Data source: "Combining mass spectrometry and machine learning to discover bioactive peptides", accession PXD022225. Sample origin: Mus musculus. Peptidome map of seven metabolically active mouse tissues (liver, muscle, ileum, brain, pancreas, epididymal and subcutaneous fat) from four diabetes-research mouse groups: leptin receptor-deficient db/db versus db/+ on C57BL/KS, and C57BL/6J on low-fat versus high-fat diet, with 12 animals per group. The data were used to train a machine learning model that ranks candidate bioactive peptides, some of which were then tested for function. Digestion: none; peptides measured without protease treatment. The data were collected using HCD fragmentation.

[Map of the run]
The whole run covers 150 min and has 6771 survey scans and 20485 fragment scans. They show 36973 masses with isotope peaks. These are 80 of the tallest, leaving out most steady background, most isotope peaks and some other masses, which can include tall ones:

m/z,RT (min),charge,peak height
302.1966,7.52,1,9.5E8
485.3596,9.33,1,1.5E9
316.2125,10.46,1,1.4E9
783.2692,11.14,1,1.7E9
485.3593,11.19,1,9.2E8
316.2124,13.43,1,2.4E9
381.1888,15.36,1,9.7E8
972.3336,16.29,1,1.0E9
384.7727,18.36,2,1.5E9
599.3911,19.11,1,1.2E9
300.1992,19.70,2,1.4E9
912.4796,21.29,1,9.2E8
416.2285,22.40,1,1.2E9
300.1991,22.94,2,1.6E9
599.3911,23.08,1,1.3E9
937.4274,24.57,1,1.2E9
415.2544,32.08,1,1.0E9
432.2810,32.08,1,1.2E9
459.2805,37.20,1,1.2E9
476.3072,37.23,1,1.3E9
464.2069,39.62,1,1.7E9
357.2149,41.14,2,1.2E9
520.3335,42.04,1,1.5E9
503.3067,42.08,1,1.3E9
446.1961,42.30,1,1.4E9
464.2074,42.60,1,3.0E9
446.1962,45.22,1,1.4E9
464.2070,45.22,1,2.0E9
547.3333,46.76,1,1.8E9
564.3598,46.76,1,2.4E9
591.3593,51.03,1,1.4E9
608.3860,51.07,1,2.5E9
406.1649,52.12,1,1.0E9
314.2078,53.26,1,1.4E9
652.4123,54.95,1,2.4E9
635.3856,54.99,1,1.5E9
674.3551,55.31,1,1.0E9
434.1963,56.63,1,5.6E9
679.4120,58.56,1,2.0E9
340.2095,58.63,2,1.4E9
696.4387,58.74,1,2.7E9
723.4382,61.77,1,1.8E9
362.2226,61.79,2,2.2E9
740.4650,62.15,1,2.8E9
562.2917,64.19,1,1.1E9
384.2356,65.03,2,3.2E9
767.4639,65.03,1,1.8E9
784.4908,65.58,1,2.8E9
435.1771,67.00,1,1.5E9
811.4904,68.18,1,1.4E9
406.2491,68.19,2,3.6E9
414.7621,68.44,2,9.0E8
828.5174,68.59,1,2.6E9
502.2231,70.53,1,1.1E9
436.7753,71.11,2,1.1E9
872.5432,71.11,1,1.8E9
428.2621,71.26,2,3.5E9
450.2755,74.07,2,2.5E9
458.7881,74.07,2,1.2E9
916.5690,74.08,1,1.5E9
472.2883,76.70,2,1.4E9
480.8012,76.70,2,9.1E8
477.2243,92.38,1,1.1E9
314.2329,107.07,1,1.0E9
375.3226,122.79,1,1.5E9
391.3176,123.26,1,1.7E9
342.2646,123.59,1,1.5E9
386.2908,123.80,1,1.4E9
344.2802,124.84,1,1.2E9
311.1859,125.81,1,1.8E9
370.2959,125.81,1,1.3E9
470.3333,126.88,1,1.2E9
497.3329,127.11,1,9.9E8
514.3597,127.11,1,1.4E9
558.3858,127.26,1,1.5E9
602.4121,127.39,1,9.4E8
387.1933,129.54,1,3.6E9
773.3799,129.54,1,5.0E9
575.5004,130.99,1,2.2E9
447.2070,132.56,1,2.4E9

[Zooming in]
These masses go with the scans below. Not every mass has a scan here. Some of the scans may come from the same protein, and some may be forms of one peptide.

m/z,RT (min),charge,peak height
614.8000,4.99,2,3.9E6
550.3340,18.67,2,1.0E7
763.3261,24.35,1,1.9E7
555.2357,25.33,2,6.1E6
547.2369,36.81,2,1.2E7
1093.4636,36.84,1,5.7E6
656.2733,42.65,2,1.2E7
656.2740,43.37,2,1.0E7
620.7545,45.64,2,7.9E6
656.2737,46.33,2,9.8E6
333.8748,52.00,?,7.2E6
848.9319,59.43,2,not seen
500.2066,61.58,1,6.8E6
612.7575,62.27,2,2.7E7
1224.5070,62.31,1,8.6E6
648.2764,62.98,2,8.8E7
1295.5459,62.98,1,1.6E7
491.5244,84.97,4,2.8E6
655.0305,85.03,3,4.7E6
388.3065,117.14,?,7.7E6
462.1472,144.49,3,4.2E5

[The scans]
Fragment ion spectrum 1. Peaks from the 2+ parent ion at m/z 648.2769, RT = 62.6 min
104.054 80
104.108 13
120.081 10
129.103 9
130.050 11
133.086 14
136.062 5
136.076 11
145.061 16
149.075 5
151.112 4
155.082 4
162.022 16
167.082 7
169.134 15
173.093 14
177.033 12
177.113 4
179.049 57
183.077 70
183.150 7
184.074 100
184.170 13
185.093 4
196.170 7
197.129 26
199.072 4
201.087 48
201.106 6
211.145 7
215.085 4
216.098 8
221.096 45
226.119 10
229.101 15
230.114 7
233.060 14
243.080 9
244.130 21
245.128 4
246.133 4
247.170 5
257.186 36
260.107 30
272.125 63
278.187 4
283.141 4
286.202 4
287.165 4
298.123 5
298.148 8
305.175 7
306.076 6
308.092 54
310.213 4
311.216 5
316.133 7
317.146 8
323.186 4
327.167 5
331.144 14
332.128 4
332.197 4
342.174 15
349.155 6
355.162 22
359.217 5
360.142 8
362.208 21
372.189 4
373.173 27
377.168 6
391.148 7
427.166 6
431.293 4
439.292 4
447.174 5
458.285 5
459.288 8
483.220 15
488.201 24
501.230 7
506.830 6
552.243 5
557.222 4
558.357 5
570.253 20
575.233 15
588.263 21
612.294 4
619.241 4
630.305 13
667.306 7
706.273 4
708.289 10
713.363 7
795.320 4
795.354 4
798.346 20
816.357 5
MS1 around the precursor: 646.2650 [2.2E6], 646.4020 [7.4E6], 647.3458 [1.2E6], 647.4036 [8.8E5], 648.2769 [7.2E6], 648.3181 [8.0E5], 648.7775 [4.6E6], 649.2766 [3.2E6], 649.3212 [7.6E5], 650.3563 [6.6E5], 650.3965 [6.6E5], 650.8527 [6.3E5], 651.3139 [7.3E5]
Identified fragments: imm. M 104.05, b2-H2O+ 183.08, b3+ 272.13, b2+ 201.09, y2+ 221.10, b4+ 373.17, int. PMMQ 488.20, b4-H2O+ 355.16, a3+ 244.13, b6+ 588.26, b6-H2O+ 570.25, b8-H2O+ 798.35, b5-H2O+ 483.22, y3-H2O+ 331.14, a2+ 173.09, b1+ 130.05, y6+ 708.29, int. TQS 317.15, int. PMM 360.14, b7-H2O+ 667.31, b5+ 501.23, int. SPM 316.13, int. MMQ 391.15, y3+ 349.16, b8+ 816.36, int. SPMM 447.17, int. SPM-H2O 298.12, int. PMMQM 619.24, y3-NH3+ 332.13, int. AATQ 372.19, y7+ 795.32
Possible peptides:
* (+42.01)-SAATQSPMMQMA (near certain, 99%)
From: BAG family molecular chaperone regulator 3 (Bag3, Q9JLV1)

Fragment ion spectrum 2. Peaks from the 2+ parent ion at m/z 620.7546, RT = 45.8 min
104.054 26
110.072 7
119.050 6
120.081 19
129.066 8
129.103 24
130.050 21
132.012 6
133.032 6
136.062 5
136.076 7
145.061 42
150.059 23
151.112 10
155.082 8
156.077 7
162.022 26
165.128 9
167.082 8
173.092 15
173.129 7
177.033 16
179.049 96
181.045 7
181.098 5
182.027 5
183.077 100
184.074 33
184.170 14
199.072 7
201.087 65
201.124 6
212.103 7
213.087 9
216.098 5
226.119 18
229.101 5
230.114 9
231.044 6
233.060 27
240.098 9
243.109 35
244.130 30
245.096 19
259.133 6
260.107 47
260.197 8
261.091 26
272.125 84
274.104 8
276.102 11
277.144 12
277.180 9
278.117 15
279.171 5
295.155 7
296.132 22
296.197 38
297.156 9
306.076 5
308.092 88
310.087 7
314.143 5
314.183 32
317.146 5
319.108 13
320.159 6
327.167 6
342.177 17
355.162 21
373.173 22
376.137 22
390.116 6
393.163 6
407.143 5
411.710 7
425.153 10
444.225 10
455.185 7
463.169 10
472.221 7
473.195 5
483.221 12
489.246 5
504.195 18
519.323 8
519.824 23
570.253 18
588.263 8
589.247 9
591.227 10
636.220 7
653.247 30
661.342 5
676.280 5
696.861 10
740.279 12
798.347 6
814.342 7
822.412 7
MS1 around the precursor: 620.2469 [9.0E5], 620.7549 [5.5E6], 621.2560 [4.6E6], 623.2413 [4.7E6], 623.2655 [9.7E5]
Relative to scan 1, the neutral mass is about 55.04 Da lighter. Recurring here: that scan's b1+, b2+, b3+, b4+ and b6+. Moved by the same mass: scan 1's y6+ to 653.25 (y5+ here), y7+ to 740.28 (y6+ here).
Identified fragments: b2-H2O+ 183.08, b3+ 272.13, b2+ 201.09, y2-H2O+ 260.11, y5+ 653.25, a3+ 244.13, imm. M 104.05, y2-NH3+ 261.09, y1+ 150.06, b4+ 373.17, int. PMM(+15.99) 376.14, b1+ 130.05, b4-H2O+ 355.16, b6-H2O+ 570.25, int. PMM(+15.99)Q 504.20, a2+ 173.09, y2+ 278.12, y6+ 740.28, b5-H2O+ 483.22, y3+ 425.15, int. SPMM(+15.99) 463.17, y5-CH4SO+ 589.25, b6+ 588.26, y5-NH3+ 636.22, b8-H2O+ 798.35, y6-CH4SO+ 676.28, int. TQS 317.15, y3-H2O+ 407.14
Possible peptides:
* (+42.01)-SAATQSPMM(+15.99)QM (very likely, 90%)
* (+42.01)-SAATQSPM(+15.99)MQM (long shot, 5%)
From: BAG family molecular chaperone regulator 3 (Bag3, Q9JLV1)

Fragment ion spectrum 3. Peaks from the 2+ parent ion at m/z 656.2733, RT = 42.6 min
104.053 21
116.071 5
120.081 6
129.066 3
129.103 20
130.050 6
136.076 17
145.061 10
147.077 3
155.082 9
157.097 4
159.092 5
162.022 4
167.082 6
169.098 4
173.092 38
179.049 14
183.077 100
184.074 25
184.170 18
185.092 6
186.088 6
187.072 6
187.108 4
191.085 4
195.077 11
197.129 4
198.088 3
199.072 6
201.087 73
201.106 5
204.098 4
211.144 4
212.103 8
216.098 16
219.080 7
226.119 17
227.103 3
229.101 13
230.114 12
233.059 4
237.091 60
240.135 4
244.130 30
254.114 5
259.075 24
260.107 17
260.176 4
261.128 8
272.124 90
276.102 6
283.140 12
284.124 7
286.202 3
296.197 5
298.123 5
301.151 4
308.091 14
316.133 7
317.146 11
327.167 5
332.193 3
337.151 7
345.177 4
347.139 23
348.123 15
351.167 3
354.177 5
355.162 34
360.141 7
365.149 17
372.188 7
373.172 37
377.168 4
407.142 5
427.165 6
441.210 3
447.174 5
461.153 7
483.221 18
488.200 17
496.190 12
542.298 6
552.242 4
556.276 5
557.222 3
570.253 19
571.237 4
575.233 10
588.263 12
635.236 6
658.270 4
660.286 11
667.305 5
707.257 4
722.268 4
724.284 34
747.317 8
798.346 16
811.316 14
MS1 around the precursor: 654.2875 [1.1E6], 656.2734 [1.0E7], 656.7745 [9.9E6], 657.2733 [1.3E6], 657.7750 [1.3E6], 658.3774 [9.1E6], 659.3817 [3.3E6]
Compared with scan 1, this peptide measures about 15.99 Da heavier. The peaks in common include scan 1's b1+, b2+, b3+, b4+ and b6+. Shifted by that mass: that scan's y2+ to 237.09, y3+ to 365.15, y6+ to 724.28, y7+ to 811.32.
Identified fragments: b2-H2O+ 183.08, b3+ 272.12, b2+ 201.09, y2+ 237.09, a2+ 173.09, b4+ 373.17, y6+ 724.28, b4-H2O+ 355.16, a3+ 244.13, y3-H2O+ 347.14, imm. M 104.05, b6-H2O+ 570.25, b5-H2O+ 483.22, int. PMMQ 488.20, y3+ 365.15, int. MQ 260.11, b8-H2O+ 798.35, int. QS 216.10, y3-NH3+ 348.12, y7+ 811.32, int. PM 229.10, int. TQ 230.11, b6+ 588.26, y4+ 496.19, y6-CH4SO+ 660.29, int. TQS 317.15, int. TQ-H2O 212.10, y7-CH4SO+ 747.32, int. PMM 360.14, y2-H2O+ 219.08, int. SPM 316.13, int. AATQ 372.19, int. QM(+15.99) 276.10, b1+ 130.05, int. SP 185.09, int. SP-H2O 167.08, int. PMMQM(+15.99) 635.24, int. PM-CO 201.11, int. SPMM 447.17, b7-H2O+ 667.31, int. MQM(+15.99) 407.14, int. SPM-H2O 298.12, b3-H2O+ 254.11, b6-NH3+ 571.24, a4+ 345.18, int. SP-CO 157.10, y6-NH3+ 707.26, y3-CH4SO+ 301.15, int. QS-H2O 198.09
Possible peptides:
* (+42.01)-SAATQSPMMQM(+15.99)A (near certain, 99%)
From: BAG family molecular chaperone regulator 3 (Bag3, Q9JLV1)

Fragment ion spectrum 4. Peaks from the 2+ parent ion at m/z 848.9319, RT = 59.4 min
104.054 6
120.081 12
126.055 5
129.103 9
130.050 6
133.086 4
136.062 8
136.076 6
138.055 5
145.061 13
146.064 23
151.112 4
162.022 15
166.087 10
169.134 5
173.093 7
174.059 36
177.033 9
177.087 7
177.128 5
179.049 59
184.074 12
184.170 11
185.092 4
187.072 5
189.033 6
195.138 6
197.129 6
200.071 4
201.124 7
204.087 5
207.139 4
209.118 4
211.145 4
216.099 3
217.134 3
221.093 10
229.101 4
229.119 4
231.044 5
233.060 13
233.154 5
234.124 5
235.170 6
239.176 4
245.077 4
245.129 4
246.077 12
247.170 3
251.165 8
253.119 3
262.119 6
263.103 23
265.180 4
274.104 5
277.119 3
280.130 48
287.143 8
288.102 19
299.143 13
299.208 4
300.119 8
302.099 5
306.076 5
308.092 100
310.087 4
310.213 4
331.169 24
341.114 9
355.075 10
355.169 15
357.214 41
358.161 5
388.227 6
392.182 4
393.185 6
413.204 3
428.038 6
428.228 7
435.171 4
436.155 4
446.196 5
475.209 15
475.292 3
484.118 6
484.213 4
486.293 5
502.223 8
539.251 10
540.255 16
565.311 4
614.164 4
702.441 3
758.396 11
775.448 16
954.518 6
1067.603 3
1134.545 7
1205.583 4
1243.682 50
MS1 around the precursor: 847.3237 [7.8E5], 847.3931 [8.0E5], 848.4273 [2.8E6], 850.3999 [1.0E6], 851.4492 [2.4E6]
Identified fragments: -
Possible peptides: unknown

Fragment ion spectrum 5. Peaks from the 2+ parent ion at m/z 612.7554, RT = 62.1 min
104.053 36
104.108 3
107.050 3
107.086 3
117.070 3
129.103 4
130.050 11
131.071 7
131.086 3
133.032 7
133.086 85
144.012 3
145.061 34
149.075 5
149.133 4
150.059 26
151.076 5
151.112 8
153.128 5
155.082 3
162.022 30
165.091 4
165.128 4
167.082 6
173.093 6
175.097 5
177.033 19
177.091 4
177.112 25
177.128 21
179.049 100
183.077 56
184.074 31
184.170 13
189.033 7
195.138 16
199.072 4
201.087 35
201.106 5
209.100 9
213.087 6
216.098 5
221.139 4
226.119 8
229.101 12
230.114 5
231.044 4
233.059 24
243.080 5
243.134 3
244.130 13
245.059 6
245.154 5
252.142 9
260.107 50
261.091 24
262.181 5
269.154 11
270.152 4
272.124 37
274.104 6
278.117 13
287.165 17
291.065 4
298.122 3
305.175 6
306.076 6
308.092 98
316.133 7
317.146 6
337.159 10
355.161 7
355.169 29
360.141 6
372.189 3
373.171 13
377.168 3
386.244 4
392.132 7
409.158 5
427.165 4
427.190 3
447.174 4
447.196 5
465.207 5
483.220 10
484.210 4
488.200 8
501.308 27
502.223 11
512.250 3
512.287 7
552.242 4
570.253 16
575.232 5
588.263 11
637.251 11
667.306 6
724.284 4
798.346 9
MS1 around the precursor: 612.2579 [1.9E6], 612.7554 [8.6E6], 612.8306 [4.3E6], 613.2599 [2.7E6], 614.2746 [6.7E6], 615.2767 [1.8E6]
Relative to scan 2, this peptide measures about 16.00 Da lighter. Shared peaks include scan 2's b1+, b2+, b3+, b4+, b6+, y1+ and y2+. Shifted by that mass: that scan's y3+ to 409.16, y5+ to 637.25, y6+ to 724.28.
Identified fragments: b2-H2O+ 183.08, y2-H2O+ 260.11, b3+ 272.12, imm. M 104.05, b2+ 201.09, y1+ 150.06, y2-NH3+ 261.09, b6-H2O+ 570.25, b4+ 373.17, a3+ 244.13, y2+ 278.12, b6+ 588.26, b1+ 130.05, y5+ 637.25, b5-H2O+ 483.22, b8-H2O+ 798.35, int. PMMQ 488.20, b4-H2O+ 355.16, int. SPM 316.13, y3-NH3+ 392.13, a2+ 173.09, b7-H2O+ 667.31, int. PMM 360.14, int. TQS 317.15, y3+ 409.16, y6+ 724.28, int. SPMM 447.17, int. AATQ 372.19, int. SPM-H2O 298.12
Possible peptides:
* (+42.01)-SAATQSPMMQM (near certain, 99%)
From: BAG family molecular chaperone regulator 3 (Bag3, Q9JLV1)

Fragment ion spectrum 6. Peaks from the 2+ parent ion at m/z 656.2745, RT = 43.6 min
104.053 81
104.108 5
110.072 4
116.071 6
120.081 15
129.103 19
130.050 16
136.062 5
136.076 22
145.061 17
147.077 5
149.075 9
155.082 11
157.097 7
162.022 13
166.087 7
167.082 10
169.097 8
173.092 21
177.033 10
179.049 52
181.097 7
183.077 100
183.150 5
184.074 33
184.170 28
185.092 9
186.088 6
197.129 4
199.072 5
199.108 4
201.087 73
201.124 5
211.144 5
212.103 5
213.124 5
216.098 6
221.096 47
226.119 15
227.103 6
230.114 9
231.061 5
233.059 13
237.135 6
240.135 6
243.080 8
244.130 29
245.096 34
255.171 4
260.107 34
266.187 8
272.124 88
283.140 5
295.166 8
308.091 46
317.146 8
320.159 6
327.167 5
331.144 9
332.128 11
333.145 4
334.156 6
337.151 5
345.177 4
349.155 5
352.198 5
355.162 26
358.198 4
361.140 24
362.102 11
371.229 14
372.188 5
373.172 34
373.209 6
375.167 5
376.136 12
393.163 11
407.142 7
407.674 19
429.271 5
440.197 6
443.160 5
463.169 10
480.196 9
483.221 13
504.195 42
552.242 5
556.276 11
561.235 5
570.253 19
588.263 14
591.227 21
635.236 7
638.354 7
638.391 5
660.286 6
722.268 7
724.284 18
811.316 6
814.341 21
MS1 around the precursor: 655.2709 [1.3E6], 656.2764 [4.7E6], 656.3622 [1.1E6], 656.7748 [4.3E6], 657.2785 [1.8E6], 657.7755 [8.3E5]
Same precursor as scan 3. A modification may sit on another residue here, which would move the fragments between the two sites. Recurring here: scan 3's b1+, b2+, b3+, b4+, b6+, y6+ and y7+.
Identified fragments: b2-H2O+ 183.08, b3+ 272.12, imm. M 104.05, b2+ 201.09, y2+ 221.10, int. PM(+15.99)MQ 504.20, b4+ 373.17, int. PM(+15.99) 245.10, int. MQ 260.11, a3+ 244.13, b4-H2O+ 355.16, a2+ 173.09, b8-H2O+ 814.34, b6-H2O+ 570.25, y6+ 724.28, b1+ 130.05, b6+ 588.26, b5-H2O+ 483.22, int. PM(+15.99)M 376.14, y3-NH3+ 332.13, int. SP-H2O 167.08, y4-NH3+ 463.17, int. SP 185.09, y3-H2O+ 331.14, int. TQ 230.11, y4+ 480.20, int. TQS 317.15, int. M(+15.99)MQ 407.14, int. SP-CO 157.10, int. PM(+15.99)MQM 635.24, int. QS 216.10, y7+ 811.32, y6-CH4SO+ 660.29, int. TQ-H2O 212.10, y3+ 349.16, int. AATQ 372.19, a4+ 345.18
Possible peptides:
* (+42.01)-SAATQSPM(+15.99)MQMA (near certain, 98%)
From: BAG family molecular chaperone regulator 3 (Bag3, Q9JLV1)

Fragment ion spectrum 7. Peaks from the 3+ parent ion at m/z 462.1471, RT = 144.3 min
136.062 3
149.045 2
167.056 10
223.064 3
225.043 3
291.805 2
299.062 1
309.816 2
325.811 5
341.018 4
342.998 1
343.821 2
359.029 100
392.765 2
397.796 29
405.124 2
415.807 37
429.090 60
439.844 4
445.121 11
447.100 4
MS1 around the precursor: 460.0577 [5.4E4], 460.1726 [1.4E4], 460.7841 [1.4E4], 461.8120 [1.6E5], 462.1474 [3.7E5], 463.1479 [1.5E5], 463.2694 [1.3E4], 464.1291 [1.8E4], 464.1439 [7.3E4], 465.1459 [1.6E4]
Identified fragments: -
Possible peptides: unknown

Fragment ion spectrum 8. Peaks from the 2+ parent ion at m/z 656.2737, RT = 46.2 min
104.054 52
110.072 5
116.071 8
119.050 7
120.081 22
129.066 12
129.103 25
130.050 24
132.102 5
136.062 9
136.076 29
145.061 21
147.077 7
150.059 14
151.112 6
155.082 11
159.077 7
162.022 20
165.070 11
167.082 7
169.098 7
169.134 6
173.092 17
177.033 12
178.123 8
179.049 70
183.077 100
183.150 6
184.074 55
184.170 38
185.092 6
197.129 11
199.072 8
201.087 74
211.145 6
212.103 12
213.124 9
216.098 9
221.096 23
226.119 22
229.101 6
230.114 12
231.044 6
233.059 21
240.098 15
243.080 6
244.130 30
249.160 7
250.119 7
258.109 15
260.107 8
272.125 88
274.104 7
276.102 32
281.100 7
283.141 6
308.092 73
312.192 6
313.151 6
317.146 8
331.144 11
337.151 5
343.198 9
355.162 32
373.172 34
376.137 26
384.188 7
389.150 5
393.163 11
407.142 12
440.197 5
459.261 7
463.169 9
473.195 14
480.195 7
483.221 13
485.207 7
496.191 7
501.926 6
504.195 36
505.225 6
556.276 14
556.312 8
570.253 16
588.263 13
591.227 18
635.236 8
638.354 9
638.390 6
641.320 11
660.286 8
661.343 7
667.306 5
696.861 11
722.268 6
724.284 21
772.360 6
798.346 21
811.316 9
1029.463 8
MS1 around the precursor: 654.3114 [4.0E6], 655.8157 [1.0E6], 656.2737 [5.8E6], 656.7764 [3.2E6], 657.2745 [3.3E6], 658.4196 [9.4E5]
Same precursor as scan 3, but 4 min later. A modification may sit on another residue here, which would move the fragments between the two sites. The peaks in common include that scan's b1+, b2+, b3+, b4+, b6+, y4+, y6+ and y7+.
Identified fragments: b2-H2O+ 183.08, b3+ 272.13, b2+ 201.09, imm. M 104.05, int. PMM(+15.99)Q 504.20, b4+ 373.17, b4-H2O+ 355.16, a3+ 244.13, int. PMM(+15.99) 376.14, b1+ 130.05, y2+ 221.10, b8-H2O+ 798.35, y6+ 724.28, a2+ 173.09, b6-H2O+ 570.25, b5-H2O+ 483.22, b6+ 588.26, int. MM(+15.99)Q 407.14, y3-H2O+ 331.14, y7+ 811.32, int. SPMM(+15.99) 463.17, int. PMM(+15.99)QM 635.24, y6-CH4SO+ 660.29, int. TQS 317.15, y4+ 496.19, int. QSP 313.15, b7-H2O+ 667.31
Possible peptides:
* (+42.01)-SAATQSPMM(+15.99)QMA (likely, 65%)
* (+42.01)-SAATQSPM(+15.99)MQMA (long shot, 30%)
From: BAG family molecular chaperone regulator 3 (Bag3, Q9JLV1)

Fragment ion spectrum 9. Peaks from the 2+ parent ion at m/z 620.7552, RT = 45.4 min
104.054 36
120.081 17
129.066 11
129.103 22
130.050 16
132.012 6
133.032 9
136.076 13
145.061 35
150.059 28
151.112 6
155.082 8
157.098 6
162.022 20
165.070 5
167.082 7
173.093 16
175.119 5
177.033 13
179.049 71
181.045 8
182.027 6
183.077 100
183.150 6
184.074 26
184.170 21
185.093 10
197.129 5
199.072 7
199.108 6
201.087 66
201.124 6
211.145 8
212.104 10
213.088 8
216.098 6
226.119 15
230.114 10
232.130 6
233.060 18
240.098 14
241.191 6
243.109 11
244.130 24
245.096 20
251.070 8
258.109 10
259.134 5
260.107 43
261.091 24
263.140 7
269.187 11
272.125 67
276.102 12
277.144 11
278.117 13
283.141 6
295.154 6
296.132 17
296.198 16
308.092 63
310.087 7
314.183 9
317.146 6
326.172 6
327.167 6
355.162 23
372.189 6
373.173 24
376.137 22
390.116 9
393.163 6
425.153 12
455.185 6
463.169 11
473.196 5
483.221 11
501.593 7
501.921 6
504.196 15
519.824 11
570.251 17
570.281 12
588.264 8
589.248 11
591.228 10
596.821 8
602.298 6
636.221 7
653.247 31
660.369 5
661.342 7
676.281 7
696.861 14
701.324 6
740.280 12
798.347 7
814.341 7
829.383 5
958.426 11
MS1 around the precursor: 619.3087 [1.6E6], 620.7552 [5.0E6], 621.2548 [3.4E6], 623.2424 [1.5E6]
Same precursor as scan 2 and at about the same time. Shared peaks include that scan's b3+, b4+, b6+, y1+, y2+, y3+, y5+ and y6+.
Identified fragments: b2-H2O+ 183.08, b3+ 272.13, b2+ 201.09, y2-H2O+ 260.11, imm. M 104.05, y5+ 653.25, y1+ 150.06, y2-NH3+ 261.09, a3+ 244.13, b4+ 373.17, b4-H2O+ 355.16, int. PMM(+15.99) 376.14, b6-H2O+ 570.25, a2+ 173.09, b1+ 130.05, int. PMM(+15.99)Q 504.20, y2+ 278.12, y6+ 740.28, y3+ 425.15, y5-CH4SO+ 589.25, int. SPMM(+15.99) 463.17, b5-H2O+ 483.22, b6+ 588.26, b8-H2O+ 798.35, y5-NH3+ 636.22, y6-CH4SO+ 676.28, int. AATQ 372.19, int. TQS 317.15
Possible peptides:
* (+42.01)-SAATQSPMM(+15.99)QM (very likely, 85%)
* (+42.01)-SAATQSPM(+15.99)MQM (long shot, 15%)
From: BAG family molecular chaperone regulator 3 (Bag3, Q9JLV1)

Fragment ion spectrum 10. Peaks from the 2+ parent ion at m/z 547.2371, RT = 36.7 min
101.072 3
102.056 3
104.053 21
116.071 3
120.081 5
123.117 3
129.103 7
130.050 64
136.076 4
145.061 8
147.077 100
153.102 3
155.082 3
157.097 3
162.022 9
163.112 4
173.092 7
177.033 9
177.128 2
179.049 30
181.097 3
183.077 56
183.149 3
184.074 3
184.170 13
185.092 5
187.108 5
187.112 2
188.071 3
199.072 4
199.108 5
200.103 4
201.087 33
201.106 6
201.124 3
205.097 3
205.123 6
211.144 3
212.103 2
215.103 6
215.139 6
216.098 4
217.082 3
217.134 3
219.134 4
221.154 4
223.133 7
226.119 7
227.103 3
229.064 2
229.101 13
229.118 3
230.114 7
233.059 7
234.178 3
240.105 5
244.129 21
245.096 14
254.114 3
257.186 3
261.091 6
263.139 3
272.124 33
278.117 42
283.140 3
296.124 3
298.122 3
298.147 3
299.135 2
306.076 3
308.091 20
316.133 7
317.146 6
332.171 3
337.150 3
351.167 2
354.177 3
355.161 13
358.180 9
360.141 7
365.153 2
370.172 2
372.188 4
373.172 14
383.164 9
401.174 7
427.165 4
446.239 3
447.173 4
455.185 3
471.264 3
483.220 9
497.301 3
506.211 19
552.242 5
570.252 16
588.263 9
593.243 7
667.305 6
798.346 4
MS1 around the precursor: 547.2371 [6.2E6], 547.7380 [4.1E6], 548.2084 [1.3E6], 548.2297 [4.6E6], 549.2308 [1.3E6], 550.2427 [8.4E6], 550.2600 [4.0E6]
Against scan 5, the neutral mass is about 131.04 Da lighter. The peaks in common include scan 5's b1+, b2+, b3+, b4+ and b6+. Shifted by that mass: scan 5's y2+ to 147.08 (y1+ here), y3+ to 278.12 (y2+ here), y5+ to 506.21 (y4+ here), y6+ to 593.24 (y5+ here).
Identified fragments: y1+ 147.08, b1+ 130.05, b2-H2O+ 183.08, y2+ 278.12, b2+ 201.09, b3+ 272.12, a3+ 244.13, imm. M 104.05, y4+ 506.21, b6-H2O+ 570.25, b4+ 373.17, b4-H2O+ 355.16, int. PM 229.10, b5-H2O+ 483.22, b6+ 588.26, int. PMM 360.14, int. TQ 230.11, int. SPM 316.13, y5+ 593.24, a2+ 173.09, int. PM-CO 201.11, b7-H2O+ 667.31, int. TQS 317.15, y2-NH3+ 261.09, int. SP 185.09, int. QS 216.10, b8-H2O+ 798.35, int. SPMM 447.17, int. AATQ 372.19, int. SPM-H2O 298.12, int. SP-CO 157.10, a1+ 102.06, b3-H2O+ 254.11, imm. Q 101.07, int. TQ-H2O 212.10, int. TQS-H2O 299.14
Possible peptides:
* (+42.01)-SAATQSPMMQ (near certain, 99%)
From: BAG family molecular chaperone regulator 3 (Bag3, Q9JLV1)

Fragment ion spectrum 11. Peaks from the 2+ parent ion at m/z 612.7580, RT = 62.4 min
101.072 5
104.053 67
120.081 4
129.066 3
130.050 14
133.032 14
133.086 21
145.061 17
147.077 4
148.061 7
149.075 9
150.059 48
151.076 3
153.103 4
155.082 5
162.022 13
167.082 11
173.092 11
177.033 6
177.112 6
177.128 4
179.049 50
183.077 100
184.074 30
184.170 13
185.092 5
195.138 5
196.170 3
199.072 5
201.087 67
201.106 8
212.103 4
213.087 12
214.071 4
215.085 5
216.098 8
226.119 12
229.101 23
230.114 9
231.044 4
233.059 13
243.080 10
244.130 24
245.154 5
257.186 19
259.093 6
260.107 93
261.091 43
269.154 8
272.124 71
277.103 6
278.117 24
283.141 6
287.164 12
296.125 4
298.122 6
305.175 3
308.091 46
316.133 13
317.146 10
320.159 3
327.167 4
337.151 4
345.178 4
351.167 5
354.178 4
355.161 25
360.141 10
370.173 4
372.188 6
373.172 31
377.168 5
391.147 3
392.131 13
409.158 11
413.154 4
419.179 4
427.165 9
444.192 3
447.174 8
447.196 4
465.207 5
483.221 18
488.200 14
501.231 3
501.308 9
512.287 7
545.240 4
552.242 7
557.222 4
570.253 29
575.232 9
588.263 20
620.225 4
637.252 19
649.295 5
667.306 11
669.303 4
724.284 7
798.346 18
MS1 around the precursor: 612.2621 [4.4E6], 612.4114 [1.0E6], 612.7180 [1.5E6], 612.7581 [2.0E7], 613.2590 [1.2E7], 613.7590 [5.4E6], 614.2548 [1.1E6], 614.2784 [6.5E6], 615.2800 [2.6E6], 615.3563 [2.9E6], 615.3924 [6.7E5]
Same precursor as scan 5 and at about the same time. Recurring here: scan 5's b3+, b4+, b6+, y1+, y2+, y3+, y5+ and y6+.
Identified fragments: b2-H2O+ 183.08, y2-H2O+ 260.11, b3+ 272.12, b2+ 201.09, imm. M 104.05, y1+ 150.06, y2-NH3+ 261.09, b4+ 373.17, b6-H2O+ 570.25, b4-H2O+ 355.16, a3+ 244.13, y2+ 278.12, int. PM 229.10, b6+ 588.26, y5+ 637.25, b8-H2O+ 798.35, b5-H2O+ 483.22, int. PMMQ 488.20, b1+ 130.05, y3-NH3+ 392.13, int. SPM 316.13, int. SP-H2O 167.08, y3+ 409.16, a2+ 173.09, b7-H2O+ 667.31, int. PMM 360.14, int. TQS 317.15, int. TQ 230.11, int. PM-CO 201.11, int. QS 216.10, int. SPMM 447.17, y6+ 724.28, int. SPM-H2O 298.12, int. AATQ 372.19, imm. Q 101.07, int. SP 185.09, int. TQ-H2O 212.10, y5-NH3+ 620.23, a4+ 345.18, int. QSPM 444.19, y3-H2O+ 391.15, b5+ 501.23
Possible peptides:
* (+42.01)-SAATQSPMMQM (near certain, 99%)
From: BAG family molecular chaperone regulator 3 (Bag3, Q9JLV1)

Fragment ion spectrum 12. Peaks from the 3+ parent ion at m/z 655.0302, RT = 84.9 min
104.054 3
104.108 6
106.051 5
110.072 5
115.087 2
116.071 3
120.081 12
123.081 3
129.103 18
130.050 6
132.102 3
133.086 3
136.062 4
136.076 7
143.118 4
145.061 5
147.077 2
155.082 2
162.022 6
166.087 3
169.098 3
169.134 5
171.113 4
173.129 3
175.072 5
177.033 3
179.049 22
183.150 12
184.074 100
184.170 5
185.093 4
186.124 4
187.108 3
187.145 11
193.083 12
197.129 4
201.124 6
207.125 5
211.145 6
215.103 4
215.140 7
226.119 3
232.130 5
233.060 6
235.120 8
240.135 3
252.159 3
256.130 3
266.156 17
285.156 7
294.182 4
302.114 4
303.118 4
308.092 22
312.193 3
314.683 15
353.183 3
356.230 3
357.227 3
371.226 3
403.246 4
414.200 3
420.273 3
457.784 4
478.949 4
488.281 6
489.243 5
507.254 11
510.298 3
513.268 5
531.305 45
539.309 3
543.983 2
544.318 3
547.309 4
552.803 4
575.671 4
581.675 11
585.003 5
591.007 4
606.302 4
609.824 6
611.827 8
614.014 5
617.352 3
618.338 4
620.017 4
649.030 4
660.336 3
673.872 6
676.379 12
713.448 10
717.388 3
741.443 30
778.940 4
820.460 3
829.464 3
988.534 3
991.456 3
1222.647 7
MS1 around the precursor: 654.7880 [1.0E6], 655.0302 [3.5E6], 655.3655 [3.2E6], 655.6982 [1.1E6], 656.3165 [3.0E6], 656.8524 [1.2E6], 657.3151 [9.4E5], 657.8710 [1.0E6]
Identified fragments: b4+ 531.31, b6+ 741.44, b4++ 266.16, b5++ 314.68, y2+ 193.08, imm. F 120.08, a6+ 713.45, y11++ 611.83, y11+ 1222.65, b8++ 488.28, b11++ 673.87, b10++ 609.82, y2-H2O+ 175.07, y1+ 106.05, imm. H 110.07, b3+ 403.25, parent-H2O+++ 649.03, int. PHENK 606.30, b13++ 778.94, b9++ 552.80, int. PLT-H2O 294.18, b14++ 829.46, b6++ 371.23, y6+ 617.35, y9+ 988.53, int. PLT 312.19, b14-H2O++ 820.46
Possible peptides:
* RVFQPLPHENKPLTLSS (near certain, 99%)
From: Cystatin-B (Cstb, Q62426)

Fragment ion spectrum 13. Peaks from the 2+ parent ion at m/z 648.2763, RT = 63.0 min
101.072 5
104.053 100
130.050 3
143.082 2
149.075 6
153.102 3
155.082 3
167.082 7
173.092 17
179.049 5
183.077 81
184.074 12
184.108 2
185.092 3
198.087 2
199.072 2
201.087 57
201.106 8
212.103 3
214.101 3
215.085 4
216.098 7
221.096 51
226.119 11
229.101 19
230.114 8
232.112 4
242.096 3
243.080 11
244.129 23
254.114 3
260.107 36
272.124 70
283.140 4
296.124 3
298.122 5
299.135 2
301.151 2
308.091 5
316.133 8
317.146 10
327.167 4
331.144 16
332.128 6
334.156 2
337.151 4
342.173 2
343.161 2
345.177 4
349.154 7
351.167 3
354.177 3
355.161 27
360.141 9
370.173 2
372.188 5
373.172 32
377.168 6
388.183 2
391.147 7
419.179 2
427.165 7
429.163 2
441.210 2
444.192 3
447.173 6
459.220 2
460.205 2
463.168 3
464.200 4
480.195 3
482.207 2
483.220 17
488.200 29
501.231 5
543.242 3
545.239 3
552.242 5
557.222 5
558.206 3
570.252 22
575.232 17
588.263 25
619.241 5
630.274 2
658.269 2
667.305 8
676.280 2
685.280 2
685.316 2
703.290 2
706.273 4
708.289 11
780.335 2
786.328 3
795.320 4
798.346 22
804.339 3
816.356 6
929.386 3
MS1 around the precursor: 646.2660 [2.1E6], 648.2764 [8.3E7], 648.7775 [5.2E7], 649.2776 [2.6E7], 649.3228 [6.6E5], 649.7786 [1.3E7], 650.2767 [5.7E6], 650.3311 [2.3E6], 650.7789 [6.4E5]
The same precursor as scan 1 and at about the same time. Recurring here: that scan's b4+, b5+, b6+, b8+, y2+, y3+, y6+ and y7+.
Identified fragments: imm. M 104.05, b2-H2O+ 183.08, b3+ 272.12, b2+ 201.09, y2+ 221.10, int. MQ 260.11, b4+ 373.17, int. PMMQ 488.20, b4-H2O+ 355.16, b6+ 588.26, a3+ 244.13, b8-H2O+ 798.35, b6-H2O+ 570.25, int. PM 229.10, b5-H2O+ 483.22, a2+ 173.09, y3-H2O+ 331.14, y6+ 708.29, int. TQS 317.15, int. PMM 360.14, int. SPM 316.13, b7-H2O+ 667.31, int. TQ 230.11, int. PM-CO 201.11, int. MMQ 391.15, int. QS 216.10, int. SP-H2O 167.08, y3+ 349.15, int. SPMM 447.17, b8+ 816.36, y3-NH3+ 332.13, int. SPM-H2O 298.12, int. PMMQM 619.24, b5+ 501.23, int. AATQ 372.19, imm. Q 101.07, y7+ 795.32, int. ATQ-H2O 283.14, int. MQ-CO 232.11, a4+ 345.18, b3-H2O+ 254.11, y4+ 480.20, b9-H2O+ 929.39, y4-NH3+ 463.17, b1+ 130.05, int. QSPM 444.19, int. TQ-H2O 212.10, int. SP 185.09, int. ATQS 388.18, int. AA 143.08, b7+ 685.32, int. QS-H2O 198.09, int. TQS-H2O 299.14, int. ATQ 301.15
Possible peptides:
* (+42.01)-SAATQSPMMQMA (near certain, 99%)
From: BAG family molecular chaperone regulator 3 (Bag3, Q9JLV1)

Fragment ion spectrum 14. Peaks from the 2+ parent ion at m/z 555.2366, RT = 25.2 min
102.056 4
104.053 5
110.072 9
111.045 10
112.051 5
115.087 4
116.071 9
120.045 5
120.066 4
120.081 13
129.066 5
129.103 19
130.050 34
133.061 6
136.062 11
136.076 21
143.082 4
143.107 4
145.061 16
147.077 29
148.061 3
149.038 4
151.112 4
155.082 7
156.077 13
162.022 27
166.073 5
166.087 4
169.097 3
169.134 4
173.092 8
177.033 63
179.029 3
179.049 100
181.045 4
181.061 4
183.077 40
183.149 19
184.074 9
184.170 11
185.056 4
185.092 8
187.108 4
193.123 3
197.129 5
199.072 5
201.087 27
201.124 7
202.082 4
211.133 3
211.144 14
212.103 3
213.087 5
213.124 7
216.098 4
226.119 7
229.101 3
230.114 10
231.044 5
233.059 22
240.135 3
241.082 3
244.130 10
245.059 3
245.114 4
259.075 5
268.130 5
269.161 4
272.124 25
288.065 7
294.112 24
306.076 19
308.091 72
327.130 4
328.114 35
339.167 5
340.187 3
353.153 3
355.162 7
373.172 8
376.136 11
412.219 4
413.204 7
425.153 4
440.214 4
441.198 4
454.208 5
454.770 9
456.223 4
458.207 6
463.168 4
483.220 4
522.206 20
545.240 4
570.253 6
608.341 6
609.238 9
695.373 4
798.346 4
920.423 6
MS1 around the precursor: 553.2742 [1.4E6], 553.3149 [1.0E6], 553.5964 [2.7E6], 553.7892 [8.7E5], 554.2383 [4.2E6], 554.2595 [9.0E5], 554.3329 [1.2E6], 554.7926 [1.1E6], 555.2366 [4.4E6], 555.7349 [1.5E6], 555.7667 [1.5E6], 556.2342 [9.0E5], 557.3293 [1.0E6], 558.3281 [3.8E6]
Compared with scan 10, this peptide measures about 16.00 Da heavier. Recurring here: that scan's b1+, b2+, b3+, b4+ and y1+. Moved by the same mass: scan 10's y2+ to 294.11, y4+ to 522.21, y5+ to 609.24.
Identified fragments: b2-H2O+ 183.08, b1+ 130.05, y1+ 147.08, b2+ 201.09, b3+ 272.12, y2+ 294.11, y4+ 522.21, int. PMM(+15.99) 376.14, a3+ 244.13, y2-CH4SO+ 230.11, y5+ 609.24, b4+ 373.17, a2+ 173.09, b4-H2O+ 355.16, b6-H2O+ 570.25, y4-CH4SO+ 458.21, imm. M 104.05, y1-H2O+ 129.07, b5-H2O+ 483.22, b8-H2O+ 798.35, y3+ 425.15, y5-CH4SO+ 545.24, a1+ 102.06, int. SPMM(+15.99) 463.17
Possible peptides:
* (+42.01)-SAATQSPMM(+15.99)Q (near certain, 99%)
From: BAG family molecular chaperone regulator 3 (Bag3, Q9JLV1)

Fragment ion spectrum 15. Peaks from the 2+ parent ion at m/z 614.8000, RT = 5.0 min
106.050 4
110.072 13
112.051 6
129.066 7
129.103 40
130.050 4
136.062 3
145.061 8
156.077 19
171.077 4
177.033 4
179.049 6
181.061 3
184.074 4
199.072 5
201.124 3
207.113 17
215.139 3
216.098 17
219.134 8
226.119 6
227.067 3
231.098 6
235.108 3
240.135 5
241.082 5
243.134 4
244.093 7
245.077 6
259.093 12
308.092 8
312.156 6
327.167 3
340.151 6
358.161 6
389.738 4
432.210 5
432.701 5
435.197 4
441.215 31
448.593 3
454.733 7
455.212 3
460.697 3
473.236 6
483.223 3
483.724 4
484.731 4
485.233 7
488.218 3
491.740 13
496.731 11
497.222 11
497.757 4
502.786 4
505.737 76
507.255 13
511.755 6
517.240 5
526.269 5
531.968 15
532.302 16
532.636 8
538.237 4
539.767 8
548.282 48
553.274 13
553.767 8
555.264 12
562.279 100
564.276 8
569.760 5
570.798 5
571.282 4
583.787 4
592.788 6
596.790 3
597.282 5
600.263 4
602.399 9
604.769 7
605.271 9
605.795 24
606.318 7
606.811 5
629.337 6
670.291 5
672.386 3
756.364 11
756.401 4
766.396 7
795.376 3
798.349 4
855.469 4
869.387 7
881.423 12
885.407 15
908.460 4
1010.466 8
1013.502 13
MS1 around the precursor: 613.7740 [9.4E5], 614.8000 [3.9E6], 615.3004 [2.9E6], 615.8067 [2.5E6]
Identified fragments: b9++ 562.28, b8++ 505.74, b7++ 441.22, parent-H2O++ 605.80, b2+ 216.10, y7+ 885.41, y8++ 507.26, b9-H2O++ 553.27, y8+ 1013.50, imm. H 110.07, b7+ 881.42, y6+ 756.36, b8-NH3++ 497.22, b8-H2O++ 496.73, y2+ 219.13, b9-NH3++ 553.77, b8+ 1010.47, y9++ 564.28, b6+ 766.40, int. DE 245.08, int. DEL 358.16, int. DEL-H2O 340.15, b5+ 629.34, b4+ 473.24, b7-H2O++ 432.21, b7-NH3++ 432.70, b2-NH3+ 199.07, y1+ 106.05, int. ERHD 538.24, y5+ 600.26, int. EL 243.13, b3-NH3+ 327.17, int. DE-H2O 227.07, int. EL-CO 215.14, y2-H2O+ 201.12
Possible peptides:
* TNKERHDELS (near certain, 99%)
From: Cystatin-B (Cstb, Q62426)

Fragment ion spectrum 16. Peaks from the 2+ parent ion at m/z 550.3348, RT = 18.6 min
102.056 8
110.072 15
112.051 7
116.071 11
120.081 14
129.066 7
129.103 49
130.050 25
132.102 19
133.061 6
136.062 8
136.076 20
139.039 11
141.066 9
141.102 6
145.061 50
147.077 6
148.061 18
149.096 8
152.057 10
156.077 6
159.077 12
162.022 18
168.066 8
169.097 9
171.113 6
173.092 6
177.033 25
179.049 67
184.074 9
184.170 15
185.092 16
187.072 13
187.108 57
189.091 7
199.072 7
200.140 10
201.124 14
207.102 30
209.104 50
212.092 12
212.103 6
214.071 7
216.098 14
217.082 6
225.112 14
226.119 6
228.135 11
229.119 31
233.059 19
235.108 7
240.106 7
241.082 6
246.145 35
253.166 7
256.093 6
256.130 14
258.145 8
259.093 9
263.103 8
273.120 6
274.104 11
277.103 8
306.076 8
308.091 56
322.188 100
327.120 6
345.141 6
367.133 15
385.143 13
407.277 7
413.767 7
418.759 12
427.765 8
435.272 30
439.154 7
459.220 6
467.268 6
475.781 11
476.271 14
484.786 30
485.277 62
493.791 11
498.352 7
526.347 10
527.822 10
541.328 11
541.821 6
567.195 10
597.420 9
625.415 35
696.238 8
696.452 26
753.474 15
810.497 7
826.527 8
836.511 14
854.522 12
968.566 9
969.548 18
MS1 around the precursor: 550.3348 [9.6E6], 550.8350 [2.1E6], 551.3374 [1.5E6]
Identified fragments: y2+ 246.15, b5+ 625.42, y2-NH3+ 229.12, b9++ 484.79, b6+ 696.45, y1+ 132.10, b7+ 753.47, b9-NH3++ 476.27, b8-H2O+ 836.51, b8-H2O++ 418.76, b8+ 854.52, y2-H2O+ 228.14, b9-H2O++ 475.78, parent-H2O++ 541.33, b4+ 526.35, b9+ 968.57, a5+ 597.42, b8++ 427.77, a8+ 826.53, a4+ 498.35, parent-NH3++ 541.82
Possible peptides:
* KRQIVAGTNL (near certain, 99%)
From: Cystatin-B (Cstb, Q62426)

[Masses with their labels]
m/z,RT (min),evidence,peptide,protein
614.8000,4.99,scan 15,TNKERHDELS,Cstb
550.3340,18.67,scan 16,KRQIVAGTNL,Cstb
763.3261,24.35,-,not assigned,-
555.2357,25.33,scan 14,(+42.01)-SAATQSPMM(+15.99)Q,Bag3
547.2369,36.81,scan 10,(+42.01)-SAATQSPMMQ,Bag3
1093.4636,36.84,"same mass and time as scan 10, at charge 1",(+42.01)-SAATQSPMMQ,Bag3
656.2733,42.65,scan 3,(+42.01)-SAATQSPMMQM(+15.99)A,Bag3
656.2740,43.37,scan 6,(+42.01)-SAATQSPM(+15.99)MQMA,Bag3
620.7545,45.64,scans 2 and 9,(+42.01)-SAATQSPMM(+15.99)QM (site uncertain),Bag3
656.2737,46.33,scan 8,(+42.01)-SAATQSPMM(+15.99)QMA (site uncertain),Bag3
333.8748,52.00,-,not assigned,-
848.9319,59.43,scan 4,not assigned,-
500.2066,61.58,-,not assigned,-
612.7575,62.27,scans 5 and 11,(+42.01)-SAATQSPMMQM,Bag3
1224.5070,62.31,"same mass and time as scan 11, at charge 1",(+42.01)-SAATQSPMMQM,Bag3
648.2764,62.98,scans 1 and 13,(+42.01)-SAATQSPMMQMA,Bag3
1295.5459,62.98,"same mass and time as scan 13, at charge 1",(+42.01)-SAATQSPMMQMA,Bag3
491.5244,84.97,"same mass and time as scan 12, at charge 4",RVFQPLPHENKPLTLSS,Cstb
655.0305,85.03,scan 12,RVFQPLPHENKPLTLSS,Cstb
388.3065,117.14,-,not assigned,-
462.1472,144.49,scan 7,not assigned,-

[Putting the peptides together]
- Scans 1, 2, 3, 5, 6, 8, 9, 10, 11, 13 and 14: 3 peptides of BAG family molecular chaperone regulator 3 (Bag3, Q9JLV1). These scans cover residues 2-13 of its 577 residues.
- Scans 12, 15 and 16: 3 peptides of Cystatin-B (Cstb, Q62426). These scans cover residues 44-53, 68-84 and 87-96 of its 98 residues.